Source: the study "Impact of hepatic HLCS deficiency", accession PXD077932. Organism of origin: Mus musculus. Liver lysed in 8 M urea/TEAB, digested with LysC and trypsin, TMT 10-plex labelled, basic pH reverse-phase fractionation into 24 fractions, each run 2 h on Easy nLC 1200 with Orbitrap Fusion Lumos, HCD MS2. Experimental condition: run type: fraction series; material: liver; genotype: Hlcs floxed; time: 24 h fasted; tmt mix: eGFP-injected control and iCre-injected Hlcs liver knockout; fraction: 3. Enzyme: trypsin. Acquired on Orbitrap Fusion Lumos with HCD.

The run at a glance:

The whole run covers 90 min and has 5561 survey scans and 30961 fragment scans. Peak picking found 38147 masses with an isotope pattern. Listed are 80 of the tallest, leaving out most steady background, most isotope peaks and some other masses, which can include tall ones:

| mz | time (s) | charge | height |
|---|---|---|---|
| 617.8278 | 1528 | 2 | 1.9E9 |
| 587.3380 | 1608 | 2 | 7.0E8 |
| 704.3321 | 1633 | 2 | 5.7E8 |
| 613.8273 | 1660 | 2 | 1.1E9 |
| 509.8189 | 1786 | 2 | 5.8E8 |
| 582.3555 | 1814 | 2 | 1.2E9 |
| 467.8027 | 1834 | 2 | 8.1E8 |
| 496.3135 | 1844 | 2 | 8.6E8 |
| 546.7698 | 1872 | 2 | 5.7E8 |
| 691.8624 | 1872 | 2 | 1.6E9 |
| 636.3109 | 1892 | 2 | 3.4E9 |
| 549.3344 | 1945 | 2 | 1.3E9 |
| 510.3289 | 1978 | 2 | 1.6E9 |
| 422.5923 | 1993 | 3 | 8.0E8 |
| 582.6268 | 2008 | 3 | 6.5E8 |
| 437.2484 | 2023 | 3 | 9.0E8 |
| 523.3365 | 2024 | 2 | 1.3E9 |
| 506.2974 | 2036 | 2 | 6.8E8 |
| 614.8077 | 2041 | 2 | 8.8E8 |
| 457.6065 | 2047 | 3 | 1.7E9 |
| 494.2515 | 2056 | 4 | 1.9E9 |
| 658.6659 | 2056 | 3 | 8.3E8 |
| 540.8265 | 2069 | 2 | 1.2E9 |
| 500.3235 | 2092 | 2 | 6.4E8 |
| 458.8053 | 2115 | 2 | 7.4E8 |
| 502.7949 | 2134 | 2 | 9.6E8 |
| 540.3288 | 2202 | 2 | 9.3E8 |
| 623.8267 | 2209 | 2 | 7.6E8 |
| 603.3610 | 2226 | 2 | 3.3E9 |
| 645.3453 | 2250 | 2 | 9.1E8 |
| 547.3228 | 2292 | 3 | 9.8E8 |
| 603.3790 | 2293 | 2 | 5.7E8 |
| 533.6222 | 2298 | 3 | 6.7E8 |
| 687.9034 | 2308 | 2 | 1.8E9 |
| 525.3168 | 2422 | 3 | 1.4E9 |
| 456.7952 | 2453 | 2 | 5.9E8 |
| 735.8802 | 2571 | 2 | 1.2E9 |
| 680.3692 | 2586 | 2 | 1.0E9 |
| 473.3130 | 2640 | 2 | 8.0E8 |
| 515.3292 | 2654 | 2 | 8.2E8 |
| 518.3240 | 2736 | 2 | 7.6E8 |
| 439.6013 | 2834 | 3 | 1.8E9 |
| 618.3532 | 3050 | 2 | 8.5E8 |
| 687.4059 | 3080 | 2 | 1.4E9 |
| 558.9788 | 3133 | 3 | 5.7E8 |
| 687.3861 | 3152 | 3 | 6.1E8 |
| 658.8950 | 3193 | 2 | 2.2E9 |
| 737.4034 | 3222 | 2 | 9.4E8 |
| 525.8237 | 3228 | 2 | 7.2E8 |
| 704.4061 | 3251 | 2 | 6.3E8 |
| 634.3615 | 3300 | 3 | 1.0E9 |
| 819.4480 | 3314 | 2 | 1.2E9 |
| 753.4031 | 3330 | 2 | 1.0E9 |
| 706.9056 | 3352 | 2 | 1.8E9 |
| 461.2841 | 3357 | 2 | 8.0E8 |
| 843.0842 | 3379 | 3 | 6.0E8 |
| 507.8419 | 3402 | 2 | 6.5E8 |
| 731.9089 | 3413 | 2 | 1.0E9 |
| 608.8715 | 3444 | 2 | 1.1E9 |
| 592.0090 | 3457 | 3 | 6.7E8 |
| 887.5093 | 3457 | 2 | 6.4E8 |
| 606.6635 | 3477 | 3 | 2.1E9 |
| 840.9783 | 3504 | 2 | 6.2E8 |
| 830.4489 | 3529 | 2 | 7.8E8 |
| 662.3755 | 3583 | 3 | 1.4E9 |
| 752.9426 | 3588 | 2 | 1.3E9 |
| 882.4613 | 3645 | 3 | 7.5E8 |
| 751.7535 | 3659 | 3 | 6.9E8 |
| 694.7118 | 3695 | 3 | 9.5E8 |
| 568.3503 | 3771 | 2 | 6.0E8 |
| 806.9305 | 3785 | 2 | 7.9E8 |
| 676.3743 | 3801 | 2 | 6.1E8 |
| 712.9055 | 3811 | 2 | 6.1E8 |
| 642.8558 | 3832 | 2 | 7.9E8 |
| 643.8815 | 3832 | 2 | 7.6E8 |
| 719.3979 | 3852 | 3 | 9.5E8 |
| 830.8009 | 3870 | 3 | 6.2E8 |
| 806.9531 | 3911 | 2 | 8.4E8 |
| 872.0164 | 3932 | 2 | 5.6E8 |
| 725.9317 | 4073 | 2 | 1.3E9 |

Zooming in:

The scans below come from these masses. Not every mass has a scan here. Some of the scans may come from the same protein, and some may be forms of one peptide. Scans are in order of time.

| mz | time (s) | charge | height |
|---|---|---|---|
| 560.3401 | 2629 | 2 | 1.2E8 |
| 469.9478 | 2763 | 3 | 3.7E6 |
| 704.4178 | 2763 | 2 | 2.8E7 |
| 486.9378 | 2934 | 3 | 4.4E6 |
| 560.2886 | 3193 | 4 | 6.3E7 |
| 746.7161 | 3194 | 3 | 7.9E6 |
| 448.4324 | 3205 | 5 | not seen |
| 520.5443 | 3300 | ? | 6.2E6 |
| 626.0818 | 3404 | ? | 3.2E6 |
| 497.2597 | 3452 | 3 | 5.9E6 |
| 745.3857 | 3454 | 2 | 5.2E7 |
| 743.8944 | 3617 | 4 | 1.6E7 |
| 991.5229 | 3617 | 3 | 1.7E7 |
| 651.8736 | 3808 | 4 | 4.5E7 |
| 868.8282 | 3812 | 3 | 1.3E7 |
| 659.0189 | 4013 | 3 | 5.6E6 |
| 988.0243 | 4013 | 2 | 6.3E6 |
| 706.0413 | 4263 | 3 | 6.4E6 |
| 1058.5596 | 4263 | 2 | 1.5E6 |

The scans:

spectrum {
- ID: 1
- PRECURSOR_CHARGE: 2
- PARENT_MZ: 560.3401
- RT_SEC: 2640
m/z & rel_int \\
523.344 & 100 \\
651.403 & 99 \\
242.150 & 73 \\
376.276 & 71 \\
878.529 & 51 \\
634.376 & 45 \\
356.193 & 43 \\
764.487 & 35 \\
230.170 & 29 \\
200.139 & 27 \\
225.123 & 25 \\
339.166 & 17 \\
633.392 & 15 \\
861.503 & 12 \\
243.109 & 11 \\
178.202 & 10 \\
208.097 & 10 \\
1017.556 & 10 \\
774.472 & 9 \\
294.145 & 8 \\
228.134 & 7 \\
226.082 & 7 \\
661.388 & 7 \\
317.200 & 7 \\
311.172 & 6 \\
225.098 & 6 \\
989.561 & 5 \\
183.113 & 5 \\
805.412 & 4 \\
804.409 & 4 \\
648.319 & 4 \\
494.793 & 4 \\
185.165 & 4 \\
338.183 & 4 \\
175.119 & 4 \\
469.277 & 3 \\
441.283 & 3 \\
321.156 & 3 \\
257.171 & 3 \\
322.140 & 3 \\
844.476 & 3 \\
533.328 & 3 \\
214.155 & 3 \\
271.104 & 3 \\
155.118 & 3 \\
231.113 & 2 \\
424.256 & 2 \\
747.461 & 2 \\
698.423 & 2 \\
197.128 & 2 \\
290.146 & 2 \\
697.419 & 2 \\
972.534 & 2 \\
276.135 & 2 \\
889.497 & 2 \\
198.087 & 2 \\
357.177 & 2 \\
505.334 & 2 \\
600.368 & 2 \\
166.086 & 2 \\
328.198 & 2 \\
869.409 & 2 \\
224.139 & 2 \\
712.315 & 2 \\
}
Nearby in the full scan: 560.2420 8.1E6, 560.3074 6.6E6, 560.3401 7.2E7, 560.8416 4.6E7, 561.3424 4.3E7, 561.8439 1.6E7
Leading candidate: LQNIQFK[+229.1629]
Reliability: 99%
Protein: Short-chain specific acyl-CoA dehydrogenase, mitochondrial (Acads, Q07417)
Peak annotations: 376.276 [y1], 523.344 [y2], 651.403 [y3], 764.487 [y4], 878.529 [y5], 242.150 [b2], 356.193 [b3], 469.277 [b4], 505.334 [y2-H2O], 633.392 [y3-H2O], 634.376 [y3-NH3], 747.461 [y4-NH3], 861.503 [y5-NH3], 989.561 [y6-NH3], 224.139 [b2-H2O], 225.123 [b2-NH3], 338.183 [b3-H2O], 339.166 [b3-NH3], 214.155 [a2], 328.198 [a3], 441.283 [a4], 200.139 [NI-CO internal], 228.134 [NI internal], 243.109 [QN internal], 276.135 [QF internal], 230.170 [intact tag]

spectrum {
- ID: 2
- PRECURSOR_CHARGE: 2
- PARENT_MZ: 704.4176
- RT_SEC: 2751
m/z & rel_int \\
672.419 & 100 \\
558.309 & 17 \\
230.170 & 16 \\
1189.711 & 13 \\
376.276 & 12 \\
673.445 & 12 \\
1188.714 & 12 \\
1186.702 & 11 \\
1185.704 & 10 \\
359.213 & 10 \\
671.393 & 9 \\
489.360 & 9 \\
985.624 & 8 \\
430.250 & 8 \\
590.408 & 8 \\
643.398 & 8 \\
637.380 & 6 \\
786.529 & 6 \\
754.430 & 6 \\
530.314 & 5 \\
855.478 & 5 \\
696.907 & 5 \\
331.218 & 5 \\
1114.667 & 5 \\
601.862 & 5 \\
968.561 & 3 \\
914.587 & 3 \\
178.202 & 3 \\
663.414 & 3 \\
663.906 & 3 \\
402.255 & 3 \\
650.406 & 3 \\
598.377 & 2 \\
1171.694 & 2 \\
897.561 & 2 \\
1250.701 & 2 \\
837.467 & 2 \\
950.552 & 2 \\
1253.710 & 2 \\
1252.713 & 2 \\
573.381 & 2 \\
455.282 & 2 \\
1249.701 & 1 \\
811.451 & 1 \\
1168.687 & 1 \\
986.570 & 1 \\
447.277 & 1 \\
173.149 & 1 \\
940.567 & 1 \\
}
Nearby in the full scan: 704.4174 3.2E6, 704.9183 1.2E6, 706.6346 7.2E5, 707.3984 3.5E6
Leading candidate: [+229.1629]-EAQLM[+15.9949]TLK[+229.1629]
Reliability: 99%
Protein: Glycerol-3-phosphate dehydrogenase, mitochondrial (Gpd2, Q64521)
Peak annotations: 376.276 [y1], 489.360 [y2], 590.408 [y3], 359.213 [b1], 430.250 [b2], 558.309 [b3], 671.393 [b4], 573.381 [y3-NH3], 673.445 [y4-CH4SO], 786.529 [y5-CH4SO], 914.587 [y6-CH4SO], 985.624 [y7-CH4SO], 754.430 [b5-CH4SO], 855.478 [b6-CH4SO], 968.561 [b7-CH4SO], 331.218 [a1], 402.255 [a2], 530.314 [a3], 643.398 [a4], 672.419 [precursor-CH4SO++], 230.170 [intact tag]

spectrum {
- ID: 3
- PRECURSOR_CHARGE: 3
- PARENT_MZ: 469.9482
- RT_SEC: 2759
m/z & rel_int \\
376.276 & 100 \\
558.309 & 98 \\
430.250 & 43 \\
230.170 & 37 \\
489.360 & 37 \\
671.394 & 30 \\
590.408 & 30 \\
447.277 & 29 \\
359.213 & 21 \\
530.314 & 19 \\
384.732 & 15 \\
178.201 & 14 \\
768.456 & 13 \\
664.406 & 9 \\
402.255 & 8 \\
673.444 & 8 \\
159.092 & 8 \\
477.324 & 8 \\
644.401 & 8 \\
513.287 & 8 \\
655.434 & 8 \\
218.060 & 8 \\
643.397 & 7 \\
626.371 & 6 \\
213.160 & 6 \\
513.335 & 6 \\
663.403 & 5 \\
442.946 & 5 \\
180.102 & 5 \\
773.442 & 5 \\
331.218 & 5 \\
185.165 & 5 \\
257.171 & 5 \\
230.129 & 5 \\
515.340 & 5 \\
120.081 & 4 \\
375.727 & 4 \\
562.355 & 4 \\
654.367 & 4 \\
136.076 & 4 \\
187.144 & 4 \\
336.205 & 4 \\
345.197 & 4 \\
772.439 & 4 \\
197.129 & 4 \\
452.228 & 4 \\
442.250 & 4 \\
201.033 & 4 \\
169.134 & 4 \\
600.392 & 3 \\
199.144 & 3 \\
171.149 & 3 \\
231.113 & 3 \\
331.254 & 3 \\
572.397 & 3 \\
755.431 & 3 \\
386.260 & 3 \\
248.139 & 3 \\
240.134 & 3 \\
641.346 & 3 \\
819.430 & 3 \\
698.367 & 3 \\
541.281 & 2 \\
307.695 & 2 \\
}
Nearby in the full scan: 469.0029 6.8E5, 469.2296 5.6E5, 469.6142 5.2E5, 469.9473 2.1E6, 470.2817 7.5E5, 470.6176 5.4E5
The same neutral mass as scan 2, at another charge and at about the same time. The peaks in common include that scan's b1, b2, b3, b4, y1, y2 and y3.
Leading candidate: [+229.1629]-EAQLM[+15.9949]TLK[+229.1629]
Reliability: 99%
Protein: Glycerol-3-phosphate dehydrogenase, mitochondrial (Gpd2, Q64521)
Peak annotations: 376.276 [y1], 489.360 [y2], 590.408 [y3], 359.213 [b1], 430.250 [b2], 558.309 [b3], 671.394 [b4], 572.397 [y3-H2O], 673.444 [y4-CH4SO], 541.281 [b3-NH3], 654.367 [b4-NH3], 331.218 [a1], 402.255 [a2], 530.314 [a3], 643.397 [a4], 230.170 [intact tag]

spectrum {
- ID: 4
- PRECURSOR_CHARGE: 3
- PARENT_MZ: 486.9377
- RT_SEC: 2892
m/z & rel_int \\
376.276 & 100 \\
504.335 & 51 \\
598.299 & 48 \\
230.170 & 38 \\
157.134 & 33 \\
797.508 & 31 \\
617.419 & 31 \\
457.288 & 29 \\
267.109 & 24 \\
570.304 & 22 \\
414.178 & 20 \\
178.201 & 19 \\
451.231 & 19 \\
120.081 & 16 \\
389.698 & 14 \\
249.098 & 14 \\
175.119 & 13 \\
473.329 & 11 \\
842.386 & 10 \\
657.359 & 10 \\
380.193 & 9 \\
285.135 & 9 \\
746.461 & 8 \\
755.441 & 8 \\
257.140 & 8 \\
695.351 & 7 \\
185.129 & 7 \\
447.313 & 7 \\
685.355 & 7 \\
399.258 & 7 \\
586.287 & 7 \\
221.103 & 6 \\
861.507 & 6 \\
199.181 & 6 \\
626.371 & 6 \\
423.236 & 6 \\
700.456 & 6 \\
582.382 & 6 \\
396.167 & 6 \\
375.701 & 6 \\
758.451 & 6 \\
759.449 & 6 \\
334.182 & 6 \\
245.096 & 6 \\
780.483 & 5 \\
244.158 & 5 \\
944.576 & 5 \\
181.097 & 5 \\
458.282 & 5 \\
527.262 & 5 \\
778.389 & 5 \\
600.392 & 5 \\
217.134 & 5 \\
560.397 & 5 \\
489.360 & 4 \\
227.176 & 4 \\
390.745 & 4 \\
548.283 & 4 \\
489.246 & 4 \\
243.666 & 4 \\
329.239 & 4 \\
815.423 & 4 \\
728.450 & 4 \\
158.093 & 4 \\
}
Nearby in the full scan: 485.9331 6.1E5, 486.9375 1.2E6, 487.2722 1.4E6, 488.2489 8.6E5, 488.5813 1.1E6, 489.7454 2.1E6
Leading candidate: ALEHFPM[+15.9949]LQK[+229.1629]
Reliability: 98%
Protein: Glycerol-3-phosphate dehydrogenase, mitochondrial (Gpd2, Q64521)
Peak annotations: 376.276 [y1], 504.335 [y2], 617.419 [y3], 861.507 [y5], 185.129 [b2], 451.231 [b4], 598.299 [b5], 695.351 [b6], 842.386 [b7], 244.158 [y2-NH3++], 600.392 [y3-NH3], 700.456 [y4-CH4SO], 797.508 [y5-CH4SO], 944.576 [y6-CH4SO], 778.389 [b7-CH4SO], 157.134 [a2], 423.236 [a4], 570.304 [a5], 245.096 [PM[+15.9949] internal], 249.098 [EH-H2O internal], 257.140 [HF-CO internal], 267.109 [EH internal], 285.135 [HF internal], 380.193 [LEH internal], 396.167 [EHF-H2O internal], 414.178 [EHF internal], 527.262 [LEHF internal], 120.081 [F immonium], 230.170 [intact tag]

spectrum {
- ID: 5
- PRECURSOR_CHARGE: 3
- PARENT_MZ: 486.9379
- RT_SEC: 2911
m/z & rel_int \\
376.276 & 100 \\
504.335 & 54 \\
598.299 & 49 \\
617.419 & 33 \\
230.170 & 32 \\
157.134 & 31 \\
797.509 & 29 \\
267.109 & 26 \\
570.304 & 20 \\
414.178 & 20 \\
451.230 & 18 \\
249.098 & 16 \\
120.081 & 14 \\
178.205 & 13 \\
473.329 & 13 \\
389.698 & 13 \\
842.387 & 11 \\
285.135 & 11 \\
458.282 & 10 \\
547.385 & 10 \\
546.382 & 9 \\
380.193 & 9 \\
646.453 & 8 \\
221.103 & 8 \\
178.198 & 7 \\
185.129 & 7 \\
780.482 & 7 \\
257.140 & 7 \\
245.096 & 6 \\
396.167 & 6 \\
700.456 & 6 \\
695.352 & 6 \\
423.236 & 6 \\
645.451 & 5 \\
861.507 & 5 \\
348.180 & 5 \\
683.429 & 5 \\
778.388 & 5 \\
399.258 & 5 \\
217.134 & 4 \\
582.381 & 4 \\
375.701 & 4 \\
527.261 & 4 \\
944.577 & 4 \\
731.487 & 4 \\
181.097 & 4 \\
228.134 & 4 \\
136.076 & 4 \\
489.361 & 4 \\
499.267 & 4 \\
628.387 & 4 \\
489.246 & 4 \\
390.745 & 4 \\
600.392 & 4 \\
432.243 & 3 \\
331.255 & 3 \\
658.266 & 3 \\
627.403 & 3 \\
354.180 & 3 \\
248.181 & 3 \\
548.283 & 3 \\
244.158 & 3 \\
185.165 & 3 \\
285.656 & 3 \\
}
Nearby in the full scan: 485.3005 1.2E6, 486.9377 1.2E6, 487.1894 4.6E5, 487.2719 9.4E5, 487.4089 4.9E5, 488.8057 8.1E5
The same precursor as scan 4 and at about the same time. Recurring here: scan 4's b4, b5, b6, b7, y1, y2, y3 and y5.
Leading candidate: ALEHFPM[+15.9949]LQK[+229.1629]
Reliability: 99%
Protein: Glycerol-3-phosphate dehydrogenase, mitochondrial (Gpd2, Q64521)
Peak annotations: 376.276 [y1], 504.335 [y2], 617.419 [y3], 861.507 [y5], 185.129 [b2], 451.230 [b4], 598.299 [b5], 695.352 [b6], 348.180 [b6++], 842.387 [b7], 244.158 [y2-NH3++], 600.392 [y3-NH3], 700.456 [y4-CH4SO], 797.509 [y5-CH4SO], 944.577 [y6-CH4SO], 778.388 [b7-CH4SO], 157.134 [a2], 423.236 [a4], 570.304 [a5], 245.096 [PM[+15.9949] internal], 249.098 [EH-H2O internal], 257.140 [HF-CO internal], 267.109 [EH internal], 285.135 [HF internal], 380.193 [LEH internal], 396.167 [EHF-H2O internal], 414.178 [EHF internal], 527.261 [LEHF internal], 120.081 [F immonium], 230.170 [intact tag]

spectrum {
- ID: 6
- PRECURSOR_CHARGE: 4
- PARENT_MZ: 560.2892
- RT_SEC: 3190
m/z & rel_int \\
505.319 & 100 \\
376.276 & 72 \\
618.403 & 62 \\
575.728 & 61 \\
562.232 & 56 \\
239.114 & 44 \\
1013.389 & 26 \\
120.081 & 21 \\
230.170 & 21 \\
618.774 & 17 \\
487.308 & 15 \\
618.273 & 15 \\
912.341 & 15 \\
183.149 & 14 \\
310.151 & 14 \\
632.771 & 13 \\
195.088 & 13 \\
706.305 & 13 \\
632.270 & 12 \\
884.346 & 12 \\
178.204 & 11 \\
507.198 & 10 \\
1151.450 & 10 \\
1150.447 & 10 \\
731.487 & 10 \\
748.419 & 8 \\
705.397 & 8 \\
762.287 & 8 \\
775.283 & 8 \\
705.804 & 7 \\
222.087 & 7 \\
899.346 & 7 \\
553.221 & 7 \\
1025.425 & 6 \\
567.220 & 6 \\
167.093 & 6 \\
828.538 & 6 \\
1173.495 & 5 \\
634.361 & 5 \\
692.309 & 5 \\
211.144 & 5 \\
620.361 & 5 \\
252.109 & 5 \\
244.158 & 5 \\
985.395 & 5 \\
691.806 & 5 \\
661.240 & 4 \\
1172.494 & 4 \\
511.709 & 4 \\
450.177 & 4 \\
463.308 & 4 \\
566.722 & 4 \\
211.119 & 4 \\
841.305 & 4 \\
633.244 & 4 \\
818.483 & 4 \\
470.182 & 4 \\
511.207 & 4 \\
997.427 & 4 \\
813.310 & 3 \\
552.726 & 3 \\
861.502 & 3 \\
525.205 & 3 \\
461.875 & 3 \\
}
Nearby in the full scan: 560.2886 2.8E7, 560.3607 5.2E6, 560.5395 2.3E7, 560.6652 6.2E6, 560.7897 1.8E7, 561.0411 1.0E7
Leading candidate: THAC[+57.0215]YEHNHIFPLLEK[+229.1629]
Reliability: 99%
Protein: Phenylalanine-4-hydroxylase (Pah, P16331)
Peak annotations: 376.276 [y1], 505.319 [y2], 618.403 [y3], 731.487 [y4], 828.538 [y5], 239.114 [b2], 310.151 [b3], 470.182 [b4], 633.244 [b5], 762.287 [b6], 899.346 [b7], 450.177 [b7++], 1013.389 [b8], 507.198 [b8++], 1150.447 [b9], 575.728 [b9++], 632.270 [b10++], 705.804 [b11++], 487.308 [y2-H2O], 244.158 [y2-H2O++], 566.722 [b9-H2O++], 567.220 [b9-NH3++], 211.119 [a2], 985.395 [a8], 183.149 [PL-CO internal], 211.144 [PL internal], 252.109 [HN internal], 120.081 [F immonium], 230.170 [intact tag], 632.771 [b10++ 13C], 1151.450 [b9 13C]

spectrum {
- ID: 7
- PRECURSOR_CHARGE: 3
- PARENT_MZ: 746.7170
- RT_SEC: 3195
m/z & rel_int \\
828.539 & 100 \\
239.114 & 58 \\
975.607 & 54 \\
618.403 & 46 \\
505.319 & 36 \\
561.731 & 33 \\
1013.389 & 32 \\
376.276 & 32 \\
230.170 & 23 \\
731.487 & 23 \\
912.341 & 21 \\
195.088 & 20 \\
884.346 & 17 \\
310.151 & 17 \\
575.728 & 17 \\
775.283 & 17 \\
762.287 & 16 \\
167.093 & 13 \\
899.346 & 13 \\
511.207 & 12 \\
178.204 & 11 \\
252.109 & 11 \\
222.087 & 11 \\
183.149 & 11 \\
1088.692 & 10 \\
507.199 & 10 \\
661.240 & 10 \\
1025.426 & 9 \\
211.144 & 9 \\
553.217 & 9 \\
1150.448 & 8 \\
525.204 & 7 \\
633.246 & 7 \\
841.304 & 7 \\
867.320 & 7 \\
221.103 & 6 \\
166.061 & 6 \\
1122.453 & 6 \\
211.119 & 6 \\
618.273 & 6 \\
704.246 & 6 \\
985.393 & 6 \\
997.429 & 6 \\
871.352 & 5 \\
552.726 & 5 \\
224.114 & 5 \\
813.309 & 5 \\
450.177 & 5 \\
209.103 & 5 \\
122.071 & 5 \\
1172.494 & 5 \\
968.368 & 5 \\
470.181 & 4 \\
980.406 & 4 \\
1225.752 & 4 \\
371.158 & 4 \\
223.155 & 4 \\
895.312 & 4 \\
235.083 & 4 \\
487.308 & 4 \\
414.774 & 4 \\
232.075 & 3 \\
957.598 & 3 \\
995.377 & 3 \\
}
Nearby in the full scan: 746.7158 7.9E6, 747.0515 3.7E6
The same neutral mass as scan 6, in a different charge state and at about the same time. Shared peaks include that scan's b8++, b9, b9++, y1, y2, y3, y4 and y5.
Leading candidate: THAC[+57.0215]YEHNHIFPLLEK[+229.1629]
Reliability: 99%
Protein: Phenylalanine-4-hydroxylase (Pah, P16331)
Peak annotations: 376.276 [y1], 505.319 [y2], 618.403 [y3], 731.487 [y4], 828.539 [y5], 414.774 [y5++], 975.607 [y6], 1088.692 [y7], 1225.752 [y8], 239.114 [b2], 310.151 [b3], 470.181 [b4], 633.246 [b5], 762.287 [b6], 899.346 [b7], 450.177 [b7++], 1013.389 [b8], 507.199 [b8++], 1150.448 [b9], 575.728 [b9++], 487.308 [y2-H2O], 957.598 [y6-H2O], 221.103 [b2-H2O], 995.377 [b8-H2O], 211.119 [a2], 871.352 [a7], 985.393 [a8], 1122.453 [a9], 183.149 [PL-CO internal], 209.103 [HA internal], 211.144 [PL internal], 224.114 [HN-CO internal], 232.075 [AC[+57.0215] internal], 252.109 [HN internal], 230.170 [intact tag]

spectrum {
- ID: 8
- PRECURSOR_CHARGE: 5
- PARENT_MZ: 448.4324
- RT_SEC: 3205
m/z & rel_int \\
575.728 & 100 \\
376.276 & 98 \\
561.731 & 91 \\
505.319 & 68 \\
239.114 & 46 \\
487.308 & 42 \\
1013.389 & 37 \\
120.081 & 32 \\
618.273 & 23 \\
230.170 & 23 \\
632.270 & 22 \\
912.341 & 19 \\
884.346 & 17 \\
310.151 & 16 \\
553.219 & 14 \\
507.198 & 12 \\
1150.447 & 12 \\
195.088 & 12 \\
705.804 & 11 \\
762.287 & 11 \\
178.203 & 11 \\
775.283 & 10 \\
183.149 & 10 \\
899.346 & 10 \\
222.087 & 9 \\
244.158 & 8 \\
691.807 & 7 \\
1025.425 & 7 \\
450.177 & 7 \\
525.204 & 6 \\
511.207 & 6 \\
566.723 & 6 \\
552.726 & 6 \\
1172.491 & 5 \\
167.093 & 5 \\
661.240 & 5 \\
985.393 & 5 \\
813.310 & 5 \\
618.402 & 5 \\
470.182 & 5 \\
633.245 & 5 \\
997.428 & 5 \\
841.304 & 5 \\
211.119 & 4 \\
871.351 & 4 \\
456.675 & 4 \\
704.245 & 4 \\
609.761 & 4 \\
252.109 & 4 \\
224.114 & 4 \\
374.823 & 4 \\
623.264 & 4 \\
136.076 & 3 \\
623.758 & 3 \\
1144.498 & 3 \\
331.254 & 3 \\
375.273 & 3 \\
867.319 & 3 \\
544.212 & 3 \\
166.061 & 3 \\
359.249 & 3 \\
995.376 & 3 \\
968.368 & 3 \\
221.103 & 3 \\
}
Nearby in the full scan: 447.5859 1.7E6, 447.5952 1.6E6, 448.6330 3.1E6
The same neutral mass as scan 6, at another charge and at about the same time. The peaks in common include scan 6's b8++, b9, b9++, b10++, b11++, y1, y2 and y3.
Leading candidate: THAC[+57.0215]YEHNHIFPLLEK[+229.1629]
Reliability: 99%
Protein: Phenylalanine-4-hydroxylase (Pah, P16331)
Peak annotations: 376.276 [y1], 505.319 [y2], 618.402 [y3], 239.114 [b2], 310.151 [b3], 470.182 [b4], 633.245 [b5], 762.287 [b6], 899.346 [b7], 450.177 [b7++], 1013.389 [b8], 507.198 [b8++], 1150.447 [b9], 575.728 [b9++], 632.270 [b10++], 705.804 [b11++], 359.249 [y1-NH3], 487.308 [y2-H2O], 244.158 [y2-H2O++], 221.103 [b2-H2O], 995.376 [b8-H2O], 566.723 [b9-H2O++], 623.264 [b10-H2O++], 623.758 [b10-NH3++], 211.119 [a2], 871.351 [a7], 985.393 [a8], 224.114 [HN-CO internal], 252.109 [HN internal], 544.212 [YEHN internal], 120.081 [F immonium], 136.076 [Y immonium], 230.170 [intact tag]

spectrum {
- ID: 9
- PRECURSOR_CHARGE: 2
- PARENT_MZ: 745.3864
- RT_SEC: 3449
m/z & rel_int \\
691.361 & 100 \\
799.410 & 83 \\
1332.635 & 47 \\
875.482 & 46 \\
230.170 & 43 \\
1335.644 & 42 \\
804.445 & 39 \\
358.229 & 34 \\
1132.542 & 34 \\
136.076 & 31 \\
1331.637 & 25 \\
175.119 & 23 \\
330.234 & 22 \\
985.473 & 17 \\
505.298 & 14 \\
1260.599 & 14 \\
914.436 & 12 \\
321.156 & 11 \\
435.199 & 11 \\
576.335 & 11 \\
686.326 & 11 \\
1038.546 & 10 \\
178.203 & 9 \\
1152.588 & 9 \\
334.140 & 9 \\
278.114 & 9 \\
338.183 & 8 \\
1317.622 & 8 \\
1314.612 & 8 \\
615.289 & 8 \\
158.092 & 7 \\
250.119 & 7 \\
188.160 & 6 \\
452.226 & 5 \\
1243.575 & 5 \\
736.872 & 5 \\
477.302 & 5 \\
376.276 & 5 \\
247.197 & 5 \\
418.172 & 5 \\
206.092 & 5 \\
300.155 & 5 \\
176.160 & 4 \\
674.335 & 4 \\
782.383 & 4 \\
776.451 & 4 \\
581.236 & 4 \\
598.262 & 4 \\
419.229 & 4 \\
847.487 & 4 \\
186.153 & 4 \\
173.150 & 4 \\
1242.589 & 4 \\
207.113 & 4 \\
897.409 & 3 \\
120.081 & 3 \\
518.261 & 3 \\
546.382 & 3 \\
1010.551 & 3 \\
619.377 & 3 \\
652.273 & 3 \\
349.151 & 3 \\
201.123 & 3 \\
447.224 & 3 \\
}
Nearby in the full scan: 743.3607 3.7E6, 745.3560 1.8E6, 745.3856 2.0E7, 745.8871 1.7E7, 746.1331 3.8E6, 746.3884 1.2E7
Leading candidate: [+229.1629]-QFADIAYNYR
Reliability: 99%
Protein: Phenylalanine-4-hydroxylase (Pah, P16331)
Peak annotations: 175.119 [y1], 338.183 [y2], 452.226 [y3], 615.289 [y4], 686.326 [y5], 799.410 [y6], 914.436 [y7], 985.473 [y8], 1132.542 [y9], 358.229 [b1], 505.298 [b2], 576.335 [b3], 691.361 [b4], 804.445 [b5], 875.482 [b6], 1038.546 [b7], 1152.588 [b8], 158.092 [y1-NH3], 321.156 [y2-NH3], 435.199 [y3-NH3], 598.262 [y4-NH3], 782.383 [y6-NH3], 897.409 [y7-NH3], 674.335 [b4-NH3], 330.234 [a1], 477.302 [a2], 776.451 [a5], 847.487 [a6], 1010.551 [a7], 736.872 [precursor-NH3++], 250.119 [YN-CO internal], 278.114 [YN internal], 300.155 [ADI internal], 334.140 [FAD internal], 349.151 [AYN internal], 447.224 [FADI internal], 120.081 [F immonium], 136.076 [Y immonium], 230.170 [intact tag]

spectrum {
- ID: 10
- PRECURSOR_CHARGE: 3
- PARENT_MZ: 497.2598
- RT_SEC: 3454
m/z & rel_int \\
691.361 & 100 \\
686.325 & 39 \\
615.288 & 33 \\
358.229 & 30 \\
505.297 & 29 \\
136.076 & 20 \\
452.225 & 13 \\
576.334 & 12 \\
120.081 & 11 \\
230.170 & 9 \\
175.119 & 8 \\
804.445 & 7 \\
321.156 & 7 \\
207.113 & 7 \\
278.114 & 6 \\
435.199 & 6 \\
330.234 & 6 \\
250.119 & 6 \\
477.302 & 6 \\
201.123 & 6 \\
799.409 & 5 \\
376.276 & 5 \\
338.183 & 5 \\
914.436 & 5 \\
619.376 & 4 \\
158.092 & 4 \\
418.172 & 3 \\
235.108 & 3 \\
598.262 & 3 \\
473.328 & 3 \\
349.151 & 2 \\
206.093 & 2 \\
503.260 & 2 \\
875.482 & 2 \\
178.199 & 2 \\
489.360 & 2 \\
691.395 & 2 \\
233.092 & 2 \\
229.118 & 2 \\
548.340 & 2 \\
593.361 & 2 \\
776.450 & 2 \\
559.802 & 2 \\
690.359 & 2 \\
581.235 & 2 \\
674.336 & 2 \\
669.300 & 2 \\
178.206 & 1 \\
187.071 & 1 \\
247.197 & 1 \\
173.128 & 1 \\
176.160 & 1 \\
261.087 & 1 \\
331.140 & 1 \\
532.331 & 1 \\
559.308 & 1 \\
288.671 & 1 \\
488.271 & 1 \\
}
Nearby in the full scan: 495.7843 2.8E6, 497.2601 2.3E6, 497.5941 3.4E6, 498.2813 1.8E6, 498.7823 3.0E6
Same neutral mass as scan 9, at another charge and at about the same time. Shared peaks include that scan's b6, y1, y2, y3, y4, y5, y6 and y7.
Leading candidate: [+229.1629]-QFADIAYNYR
Reliability: 99%
Protein: Phenylalanine-4-hydroxylase (Pah, P16331)
Peak annotations: 175.119 [y1], 338.183 [y2], 452.225 [y3], 615.288 [y4], 686.325 [y5], 799.409 [y6], 914.436 [y7], 358.229 [b1], 505.297 [b2], 576.334 [b3], 691.361 [b4], 804.445 [b5], 875.482 [b6], 158.092 [y1-NH3], 321.156 [y2-NH3], 435.199 [y3-NH3], 598.262 [y4-NH3], 669.300 [y5-NH3], 488.271 [b2-NH3], 559.308 [b3-NH3], 674.336 [b4-NH3], 330.234 [a1], 477.302 [a2], 548.340 [a3], 776.450 [a5], 187.071 [AD internal], 201.123 [DI-CO internal], 207.113 [AY-CO internal], 229.118 [DI internal], 235.108 [AY internal], 250.119 [YN-CO internal], 278.114 [YN internal], 349.151 [AYN internal], 120.081 [F immonium], 136.076 [Y immonium], 230.170 [intact tag]

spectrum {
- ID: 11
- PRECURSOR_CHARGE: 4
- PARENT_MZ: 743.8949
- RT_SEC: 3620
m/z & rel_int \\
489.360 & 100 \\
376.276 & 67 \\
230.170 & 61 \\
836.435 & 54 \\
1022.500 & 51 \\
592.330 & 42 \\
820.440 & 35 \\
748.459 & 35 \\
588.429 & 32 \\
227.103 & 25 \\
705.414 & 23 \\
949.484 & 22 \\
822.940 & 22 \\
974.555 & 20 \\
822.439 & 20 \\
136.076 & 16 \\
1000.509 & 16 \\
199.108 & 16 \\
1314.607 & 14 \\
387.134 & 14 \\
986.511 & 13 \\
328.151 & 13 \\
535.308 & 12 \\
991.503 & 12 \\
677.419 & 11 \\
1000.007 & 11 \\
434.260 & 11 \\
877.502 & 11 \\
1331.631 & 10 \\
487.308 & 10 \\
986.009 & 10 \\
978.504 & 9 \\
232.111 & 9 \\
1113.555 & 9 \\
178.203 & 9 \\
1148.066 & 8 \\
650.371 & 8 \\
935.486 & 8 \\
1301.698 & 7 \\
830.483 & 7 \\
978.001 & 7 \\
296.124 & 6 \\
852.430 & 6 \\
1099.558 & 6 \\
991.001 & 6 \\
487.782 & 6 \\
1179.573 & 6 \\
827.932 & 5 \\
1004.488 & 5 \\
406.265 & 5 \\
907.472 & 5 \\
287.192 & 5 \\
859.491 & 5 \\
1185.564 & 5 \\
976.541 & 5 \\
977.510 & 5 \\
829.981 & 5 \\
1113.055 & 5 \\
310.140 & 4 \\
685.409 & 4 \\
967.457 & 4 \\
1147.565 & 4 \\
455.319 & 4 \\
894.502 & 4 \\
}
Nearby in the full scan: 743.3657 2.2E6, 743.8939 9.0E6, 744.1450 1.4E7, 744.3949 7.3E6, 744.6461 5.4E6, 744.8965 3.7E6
Leading candidate: [+229.1629]-GFTGIDSDYEK[+229.1629]PETPEC[+57.0215]VLK[+229.1629]
Reliability: 99%
Protein: Bifunctional 3'-phosphoadenosine 5'-phosphosulfate synthase 2 (Papss2, O88428)
Peak annotations: 376.276 [y1], 489.360 [y2], 588.429 [y3], 748.459 [y4], 877.502 [y5], 974.555 [y6], 487.782 [y6++], 1301.698 [y9], 829.981 [y10++], 894.502 [y11++], 287.192 [b1], 434.260 [b2], 535.308 [b3], 592.330 [b4], 705.414 [b5], 820.440 [b6], 907.472 [b7], 1022.500 [b8], 1185.564 [b9], 1314.607 [b10], 836.435 [b11++], 949.484 [b13++], 1000.007 [b14++], 1113.055 [b16++], 859.491 [y5-H2O], 1004.488 [b8-H2O], 991.001 [b14-H2O++], 991.503 [b14-NH3++], 406.265 [a2], 677.419 [a5], 199.108 [TP internal], 227.103 [PE internal], 310.140 [PET-H2O internal], 328.151 [PET internal], 387.134 [PEC[+57.0215] internal], 455.319 [K[+229.1629]P internal], 487.308 [EK[+229.1629] internal], 650.371 [YEK[+229.1629] internal], 685.409 [K[+229.1629]PET internal], 136.076 [Y immonium], 230.170 [intact tag], 830.483 [y10++ 13C], 1000.509 [b14++ 13C], 1113.555 [b16++ 13C]

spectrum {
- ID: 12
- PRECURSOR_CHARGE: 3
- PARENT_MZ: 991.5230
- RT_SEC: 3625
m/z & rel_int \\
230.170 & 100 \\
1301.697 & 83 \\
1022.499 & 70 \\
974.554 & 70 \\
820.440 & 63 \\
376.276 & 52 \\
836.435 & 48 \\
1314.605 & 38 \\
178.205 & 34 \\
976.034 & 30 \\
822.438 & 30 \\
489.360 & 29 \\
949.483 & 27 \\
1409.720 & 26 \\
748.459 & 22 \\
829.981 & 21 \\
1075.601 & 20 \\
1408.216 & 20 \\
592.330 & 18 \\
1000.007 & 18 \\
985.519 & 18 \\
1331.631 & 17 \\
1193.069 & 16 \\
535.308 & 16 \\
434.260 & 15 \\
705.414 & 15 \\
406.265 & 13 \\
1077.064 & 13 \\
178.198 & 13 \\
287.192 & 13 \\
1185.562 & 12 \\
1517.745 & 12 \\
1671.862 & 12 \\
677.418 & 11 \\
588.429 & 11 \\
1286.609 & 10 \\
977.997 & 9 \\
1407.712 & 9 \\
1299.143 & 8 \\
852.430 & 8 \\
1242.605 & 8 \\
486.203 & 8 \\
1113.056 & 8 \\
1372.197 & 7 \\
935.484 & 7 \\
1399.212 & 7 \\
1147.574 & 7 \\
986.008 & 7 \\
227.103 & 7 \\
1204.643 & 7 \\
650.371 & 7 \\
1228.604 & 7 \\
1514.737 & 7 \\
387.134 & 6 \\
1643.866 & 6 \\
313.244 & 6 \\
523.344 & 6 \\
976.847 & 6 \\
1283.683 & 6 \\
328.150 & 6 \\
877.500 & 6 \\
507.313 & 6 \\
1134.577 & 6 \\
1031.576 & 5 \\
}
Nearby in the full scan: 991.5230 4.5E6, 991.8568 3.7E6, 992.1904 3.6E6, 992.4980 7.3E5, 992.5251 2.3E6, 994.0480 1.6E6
The same neutral mass as scan 11, in a different charge state and at about the same time. The peaks in common include scan 11's y1, y2, y3, y4, y5, y6, y9 and y10++.
Leading candidate: [+229.1629]-GFTGIDSDYEK[+229.1629]PETPEC[+57.0215]VLK[+229.1629]
Reliability: 99%
Protein: Bifunctional 3'-phosphoadenosine 5'-phosphosulfate synthase 2 (Papss2, O88428)
Peak annotations: 376.276 [y1], 489.360 [y2], 588.429 [y3], 748.459 [y4], 877.500 [y5], 974.554 [y6], 1075.601 [y7], 1204.643 [y8], 1301.697 [y9], 829.981 [y10++], 976.034 [y12++], 1077.064 [y14++], 1134.577 [y15++], 287.192 [b1], 434.260 [b2], 535.308 [b3], 592.330 [b4], 705.414 [b5], 820.440 [b6], 1022.499 [b8], 1185.562 [b9], 1314.605 [b10], 1671.862 [b11], 836.435 [b11++], 949.483 [b13++], 1000.007 [b14++], 1113.056 [b16++], 1193.069 [b17++], 1242.605 [b18++], 1299.143 [b19++], 1283.683 [y9-H2O], 406.265 [a2], 507.313 [a3], 677.418 [a5], 1286.609 [a10], 1643.866 [a11], 985.519 [precursor-H2O+++], 227.103 [PE internal], 328.150 [PET internal], 387.134 [PEC[+57.0215] internal], 486.203 [PEC[+57.0215]V internal], 650.371 [YEK[+229.1629] internal], 230.170 [intact tag]

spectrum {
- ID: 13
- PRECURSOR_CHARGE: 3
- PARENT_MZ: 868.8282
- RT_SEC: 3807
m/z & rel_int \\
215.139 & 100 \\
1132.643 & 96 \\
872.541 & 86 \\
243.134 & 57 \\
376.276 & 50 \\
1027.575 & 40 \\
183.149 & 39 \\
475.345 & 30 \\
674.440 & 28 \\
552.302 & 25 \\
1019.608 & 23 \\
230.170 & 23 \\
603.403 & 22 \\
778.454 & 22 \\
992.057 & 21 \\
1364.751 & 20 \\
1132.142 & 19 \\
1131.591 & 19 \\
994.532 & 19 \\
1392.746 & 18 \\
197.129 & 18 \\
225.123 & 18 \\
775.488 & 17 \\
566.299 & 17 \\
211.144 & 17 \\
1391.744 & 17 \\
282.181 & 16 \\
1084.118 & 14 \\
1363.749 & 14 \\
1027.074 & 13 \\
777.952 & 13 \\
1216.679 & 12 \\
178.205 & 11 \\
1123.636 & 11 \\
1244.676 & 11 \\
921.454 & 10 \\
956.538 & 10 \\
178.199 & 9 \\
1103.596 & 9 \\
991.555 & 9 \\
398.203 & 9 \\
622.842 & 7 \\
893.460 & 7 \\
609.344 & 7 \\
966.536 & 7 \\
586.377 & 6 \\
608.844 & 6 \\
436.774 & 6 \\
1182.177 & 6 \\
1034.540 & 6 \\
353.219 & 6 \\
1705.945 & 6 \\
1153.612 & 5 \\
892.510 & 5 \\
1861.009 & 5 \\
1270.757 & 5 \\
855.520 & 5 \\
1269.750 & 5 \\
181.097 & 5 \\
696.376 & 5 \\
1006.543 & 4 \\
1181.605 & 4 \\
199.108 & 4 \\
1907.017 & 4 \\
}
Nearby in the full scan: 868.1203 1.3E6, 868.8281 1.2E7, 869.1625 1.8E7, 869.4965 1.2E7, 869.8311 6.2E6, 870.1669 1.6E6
Leading candidate: ELVPIAAQLDREHLFPTAQVK[+229.1629]
Reliability: 99%
Protein: Short-chain specific acyl-CoA dehydrogenase, mitochondrial (Acads, Q07417)
Peak annotations: 376.276 [y1], 475.345 [y2], 603.403 [y3], 674.440 [y4], 775.488 [y5], 872.541 [y6], 436.774 [y6++], 1019.608 [y7], 1269.750 [y9], 777.952 [y11++], 991.555 [y15++], 1027.074 [y16++], 1132.142 [y18++], 243.134 [b2], 586.377 [y3-NH3], 855.520 [y6-NH3], 1123.636 [y18-NH3++], 225.123 [b2-H2O], 215.139 [a2], 181.097 [PT-H2O internal], 183.149 [PI-CO internal], 197.129 [VP internal], 199.108 [PT internal], 211.144 [PI internal], 282.181 [PIA internal], 353.219 [PIAA internal], 398.203 [PTAQ internal], 230.170 [intact tag], 778.454 [y11++ 13C], 992.057 [y15++ 13C], 1270.757 [y9 13C]

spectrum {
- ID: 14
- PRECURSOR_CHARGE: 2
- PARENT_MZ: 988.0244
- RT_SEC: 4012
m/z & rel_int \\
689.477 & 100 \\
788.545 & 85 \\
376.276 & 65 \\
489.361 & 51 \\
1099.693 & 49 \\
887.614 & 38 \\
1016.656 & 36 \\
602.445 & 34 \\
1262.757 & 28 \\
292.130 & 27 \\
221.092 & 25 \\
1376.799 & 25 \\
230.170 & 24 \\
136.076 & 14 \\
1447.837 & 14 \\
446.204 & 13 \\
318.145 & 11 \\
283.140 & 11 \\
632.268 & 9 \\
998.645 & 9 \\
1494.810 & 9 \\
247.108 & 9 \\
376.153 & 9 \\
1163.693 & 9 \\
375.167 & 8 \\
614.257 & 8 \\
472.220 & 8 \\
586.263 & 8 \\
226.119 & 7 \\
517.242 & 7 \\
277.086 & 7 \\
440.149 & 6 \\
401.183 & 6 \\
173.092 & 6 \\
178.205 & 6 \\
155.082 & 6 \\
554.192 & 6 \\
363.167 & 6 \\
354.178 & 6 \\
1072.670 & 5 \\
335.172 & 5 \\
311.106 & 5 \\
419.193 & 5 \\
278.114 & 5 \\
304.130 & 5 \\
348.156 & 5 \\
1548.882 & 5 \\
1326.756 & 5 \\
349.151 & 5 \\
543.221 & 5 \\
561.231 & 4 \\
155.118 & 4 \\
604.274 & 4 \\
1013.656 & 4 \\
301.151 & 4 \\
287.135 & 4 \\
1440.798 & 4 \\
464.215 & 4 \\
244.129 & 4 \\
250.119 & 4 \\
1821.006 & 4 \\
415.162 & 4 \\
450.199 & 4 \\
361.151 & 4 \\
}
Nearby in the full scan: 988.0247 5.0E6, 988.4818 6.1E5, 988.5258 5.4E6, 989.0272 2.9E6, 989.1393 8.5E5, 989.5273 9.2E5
Leading candidate: YGAATANYM[+15.9949]EVVSLLK[+229.1629]
Reliability: 99%
Protein: Glycerol-3-phosphate dehydrogenase, mitochondrial (Gpd2, Q64521)
Peak annotations: 376.276 [y1], 489.361 [y2], 602.445 [y3], 689.477 [y4], 788.545 [y5], 887.614 [y6], 1016.656 [y7], 1163.693 [y8], 1326.756 [y9], 1440.798 [y10], 221.092 [b2], 292.130 [b3], 363.167 [b4], 464.215 [b5], 998.645 [y7-H2O], 1099.693 [y8-CH4SO], 1262.757 [y9-CH4SO], 1376.799 [y10-CH4SO], 1447.837 [y11-CH4SO], 1494.810 [y11-NH3], 1548.882 [y12-CH4SO], 446.204 [b5-H2O], 517.242 [b6-H2O], 632.268 [b7-NH3], 335.172 [a4], 155.082 [AT-H2O internal], 173.092 [AT internal], 226.119 [AAT-H2O internal], 244.129 [AAT internal], 250.119 [NY-CO internal], 277.086 [M[+15.9949]E internal], 278.114 [NY internal], 287.135 [TAN internal], 301.151 [GAAT internal], 311.106 [YM[+15.9949] internal], 349.151 [ANY internal], 376.153 [M[+15.9949]EV internal], 440.149 [YM[+15.9949]E internal], 450.199 [TANY internal], 554.192 [NYM[+15.9949]E internal], 136.076 [Y immonium], 230.170 [intact tag]

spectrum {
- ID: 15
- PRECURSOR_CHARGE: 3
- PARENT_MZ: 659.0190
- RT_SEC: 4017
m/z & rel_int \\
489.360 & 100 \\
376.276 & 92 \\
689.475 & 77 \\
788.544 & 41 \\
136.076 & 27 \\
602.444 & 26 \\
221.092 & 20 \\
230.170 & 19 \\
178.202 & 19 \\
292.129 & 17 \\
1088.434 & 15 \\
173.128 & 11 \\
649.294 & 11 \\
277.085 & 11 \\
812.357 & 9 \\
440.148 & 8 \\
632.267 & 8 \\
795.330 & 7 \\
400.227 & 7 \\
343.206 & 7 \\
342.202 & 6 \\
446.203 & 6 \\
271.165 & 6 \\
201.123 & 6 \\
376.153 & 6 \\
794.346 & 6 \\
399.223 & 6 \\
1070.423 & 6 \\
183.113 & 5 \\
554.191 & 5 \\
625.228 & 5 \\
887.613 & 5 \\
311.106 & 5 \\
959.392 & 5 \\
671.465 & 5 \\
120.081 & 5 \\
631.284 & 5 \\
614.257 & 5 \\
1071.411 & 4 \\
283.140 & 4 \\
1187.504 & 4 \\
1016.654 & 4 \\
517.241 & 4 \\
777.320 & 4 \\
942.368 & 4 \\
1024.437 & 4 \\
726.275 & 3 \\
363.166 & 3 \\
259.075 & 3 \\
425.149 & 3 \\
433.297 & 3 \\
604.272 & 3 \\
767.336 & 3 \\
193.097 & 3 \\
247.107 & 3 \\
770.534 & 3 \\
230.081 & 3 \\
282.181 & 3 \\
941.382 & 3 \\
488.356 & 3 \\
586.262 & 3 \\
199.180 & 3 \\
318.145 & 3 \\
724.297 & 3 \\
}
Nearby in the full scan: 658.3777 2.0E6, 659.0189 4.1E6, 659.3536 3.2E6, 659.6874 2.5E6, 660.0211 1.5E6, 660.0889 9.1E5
Same neutral mass as scan 14, in a different charge state and at about the same time. Shared peaks include that scan's b4, y1, y2, y3, y4, y5, y6 and y7.
Leading candidate: YGAATANYM[+15.9949]EVVSLLK[+229.1629]
Reliability: 99%
Protein: Glycerol-3-phosphate dehydrogenase, mitochondrial (Gpd2, Q64521)
Peak annotations: 376.276 [y1], 489.360 [y2], 602.444 [y3], 689.475 [y4], 788.544 [y5], 887.613 [y6], 1016.654 [y7], 221.092 [b2], 292.129 [b3], 363.166 [b4], 649.294 [b7], 812.357 [b8], 959.392 [b9], 1088.434 [b10], 1187.504 [b11], 671.465 [y4-H2O], 770.534 [y5-H2O], 446.203 [b5-H2O], 517.241 [b6-H2O], 631.284 [b7-H2O], 632.267 [b7-NH3], 794.346 [b8-H2O], 795.330 [b8-NH3], 941.382 [b9-H2O], 942.368 [b9-NH3], 1024.437 [b10-CH4SO], 1070.423 [b10-H2O], 1071.411 [b10-NH3], 193.097 [a2], 173.128 [SL-CO internal], 183.113 [SL-H2O internal], 201.123 [SL internal], 259.075 [M[+15.9949]E-H2O internal], 277.085 [M[+15.9949]E internal], 311.106 [YM[+15.9949] internal], 376.153 [M[+15.9949]EV internal], 425.149 [NYM[+15.9949] internal], 440.148 [YM[+15.9949]E internal], 554.191 [NYM[+15.9949]E internal], 136.076 [Y immonium], 230.170 [intact tag]

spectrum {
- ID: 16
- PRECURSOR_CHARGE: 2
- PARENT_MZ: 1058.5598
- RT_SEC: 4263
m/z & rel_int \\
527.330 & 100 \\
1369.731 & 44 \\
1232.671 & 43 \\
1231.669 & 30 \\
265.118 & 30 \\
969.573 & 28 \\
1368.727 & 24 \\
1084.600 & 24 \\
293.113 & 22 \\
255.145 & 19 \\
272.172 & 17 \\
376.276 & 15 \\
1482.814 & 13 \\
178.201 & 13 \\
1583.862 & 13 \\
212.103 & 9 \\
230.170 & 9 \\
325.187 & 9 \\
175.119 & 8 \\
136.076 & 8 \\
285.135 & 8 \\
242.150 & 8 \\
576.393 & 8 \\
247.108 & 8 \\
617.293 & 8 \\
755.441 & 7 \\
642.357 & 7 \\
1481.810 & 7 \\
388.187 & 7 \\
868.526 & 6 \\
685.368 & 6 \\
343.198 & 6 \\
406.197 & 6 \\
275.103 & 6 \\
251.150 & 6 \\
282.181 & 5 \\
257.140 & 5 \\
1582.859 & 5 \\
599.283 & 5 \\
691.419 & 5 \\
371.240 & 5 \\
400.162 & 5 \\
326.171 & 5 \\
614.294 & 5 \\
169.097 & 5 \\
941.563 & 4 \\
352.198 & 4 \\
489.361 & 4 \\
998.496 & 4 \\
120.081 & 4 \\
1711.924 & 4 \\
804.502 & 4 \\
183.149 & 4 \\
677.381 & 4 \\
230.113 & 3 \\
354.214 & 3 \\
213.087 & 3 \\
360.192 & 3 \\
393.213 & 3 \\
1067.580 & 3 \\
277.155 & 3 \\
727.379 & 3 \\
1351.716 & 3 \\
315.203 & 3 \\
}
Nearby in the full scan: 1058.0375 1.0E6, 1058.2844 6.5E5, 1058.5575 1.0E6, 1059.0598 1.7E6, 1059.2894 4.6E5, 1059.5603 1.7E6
Leading candidate: EYLQTLHFDTLLDGVVPR
Reliability: 99%
Protein: Bifunctional 3'-phosphoadenosine 5'-phosphosulfate synthase 2 (Papss2, O88428)
Peak annotations: 175.119 [y1], 272.172 [y2], 371.240 [y3], 527.330 [y5], 642.357 [y6], 755.441 [y7], 868.526 [y8], 969.573 [y9], 1084.600 [y10], 1231.669 [y11], 1368.727 [y12], 1481.810 [y13], 1582.859 [y14], 293.113 [b2], 406.197 [b3], 255.145 [y2-NH3], 354.214 [y3-NH3], 1067.580 [y10-NH3], 275.103 [b2-H2O], 388.187 [b3-H2O], 617.293 [b5-H2O], 265.118 [a2], 212.103 [QT-H2O internal], 230.113 [QT internal], 242.150 [LQ internal], 251.150 [LH internal], 257.140 [HF-CO internal], 277.155 [YL internal], 285.135 [HF internal], 325.187 [LQT-H2O internal], 343.198 [LQT internal], 352.198 [TLH internal], 400.162 [HFD internal], 120.081 [F immonium], 136.076 [Y immonium], 1232.671 [y11 13C]

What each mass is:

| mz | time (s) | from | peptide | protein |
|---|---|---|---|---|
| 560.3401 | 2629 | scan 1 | LQNIQFK[+229.1629] | Acads |
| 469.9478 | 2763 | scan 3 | [+229.1629]-EAQLM[+15.9949]TLK[+229.1629] | Gpd2 |
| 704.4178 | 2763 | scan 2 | [+229.1629]-EAQLM[+15.9949]TLK[+229.1629] | Gpd2 |
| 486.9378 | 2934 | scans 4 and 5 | ALEHFPM[+15.9949]LQK[+229.1629] | Gpd2 |
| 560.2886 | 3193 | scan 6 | THAC[+57.0215]YEHNHIFPLLEK[+229.1629] | Pah |
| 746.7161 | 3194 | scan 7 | THAC[+57.0215]YEHNHIFPLLEK[+229.1629] | Pah |
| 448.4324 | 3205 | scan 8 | THAC[+57.0215]YEHNHIFPLLEK[+229.1629] | Pah |
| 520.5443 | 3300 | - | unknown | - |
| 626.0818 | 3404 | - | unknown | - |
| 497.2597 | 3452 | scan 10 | [+229.1629]-QFADIAYNYR | Pah |
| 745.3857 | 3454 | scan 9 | [+229.1629]-QFADIAYNYR | Pah |
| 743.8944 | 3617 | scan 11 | [+229.1629]-GFTGIDSDYEK[+229.1629]PETPEC[+57.0215]VLK[+229.1629] | Papss2 |
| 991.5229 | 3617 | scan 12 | [+229.1629]-GFTGIDSDYEK[+229.1629]PETPEC[+57.0215]VLK[+229.1629] | Papss2 |
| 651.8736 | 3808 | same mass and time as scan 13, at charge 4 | ELVPIAAQLDREHLFPTAQVK[+229.1629] | Acads |
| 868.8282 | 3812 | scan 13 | ELVPIAAQLDREHLFPTAQVK[+229.1629] | Acads |
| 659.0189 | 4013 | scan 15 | YGAATANYM[+15.9949]EVVSLLK[+229.1629] | Gpd2 |
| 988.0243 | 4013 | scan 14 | YGAATANYM[+15.9949]EVVSLLK[+229.1629] | Gpd2 |
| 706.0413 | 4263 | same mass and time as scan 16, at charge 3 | EYLQTLHFDTLLDGVVPR | Papss2 |
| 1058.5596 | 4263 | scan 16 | EYLQTLHFDTLLDGVVPR | Papss2 |

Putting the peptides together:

- Scans 1 and 13: 2 peptides of Short-chain specific acyl-CoA dehydrogenase, mitochondrial (Acads, Q07417). These scans cover residues 52-72 and 307-313 of its 412 residues.
- Scans 2, 3, 4, 5, 14 and 15: 3 peptides of Glycerol-3-phosphate dehydrogenase, mitochondrial (Gpd2, Q64521). These scans cover residues 58-65, 200-209 and 239-254 of its 727 residues.
- Scans 6, 7, 8, 9 and 10: 2 peptides of Phenylalanine-4-hydroxylase (Pah, P16331). These scans cover residues 160-169 and 200-215 of its 453 residues.
- Scans 11, 12 and 16: 2 peptides of Bifunctional 3'-phosphoadenosine 5'-phosphosulfate synthase 2 (Papss2, O88428). These scans cover residues 175-194 and 277-294 of its 621 residues.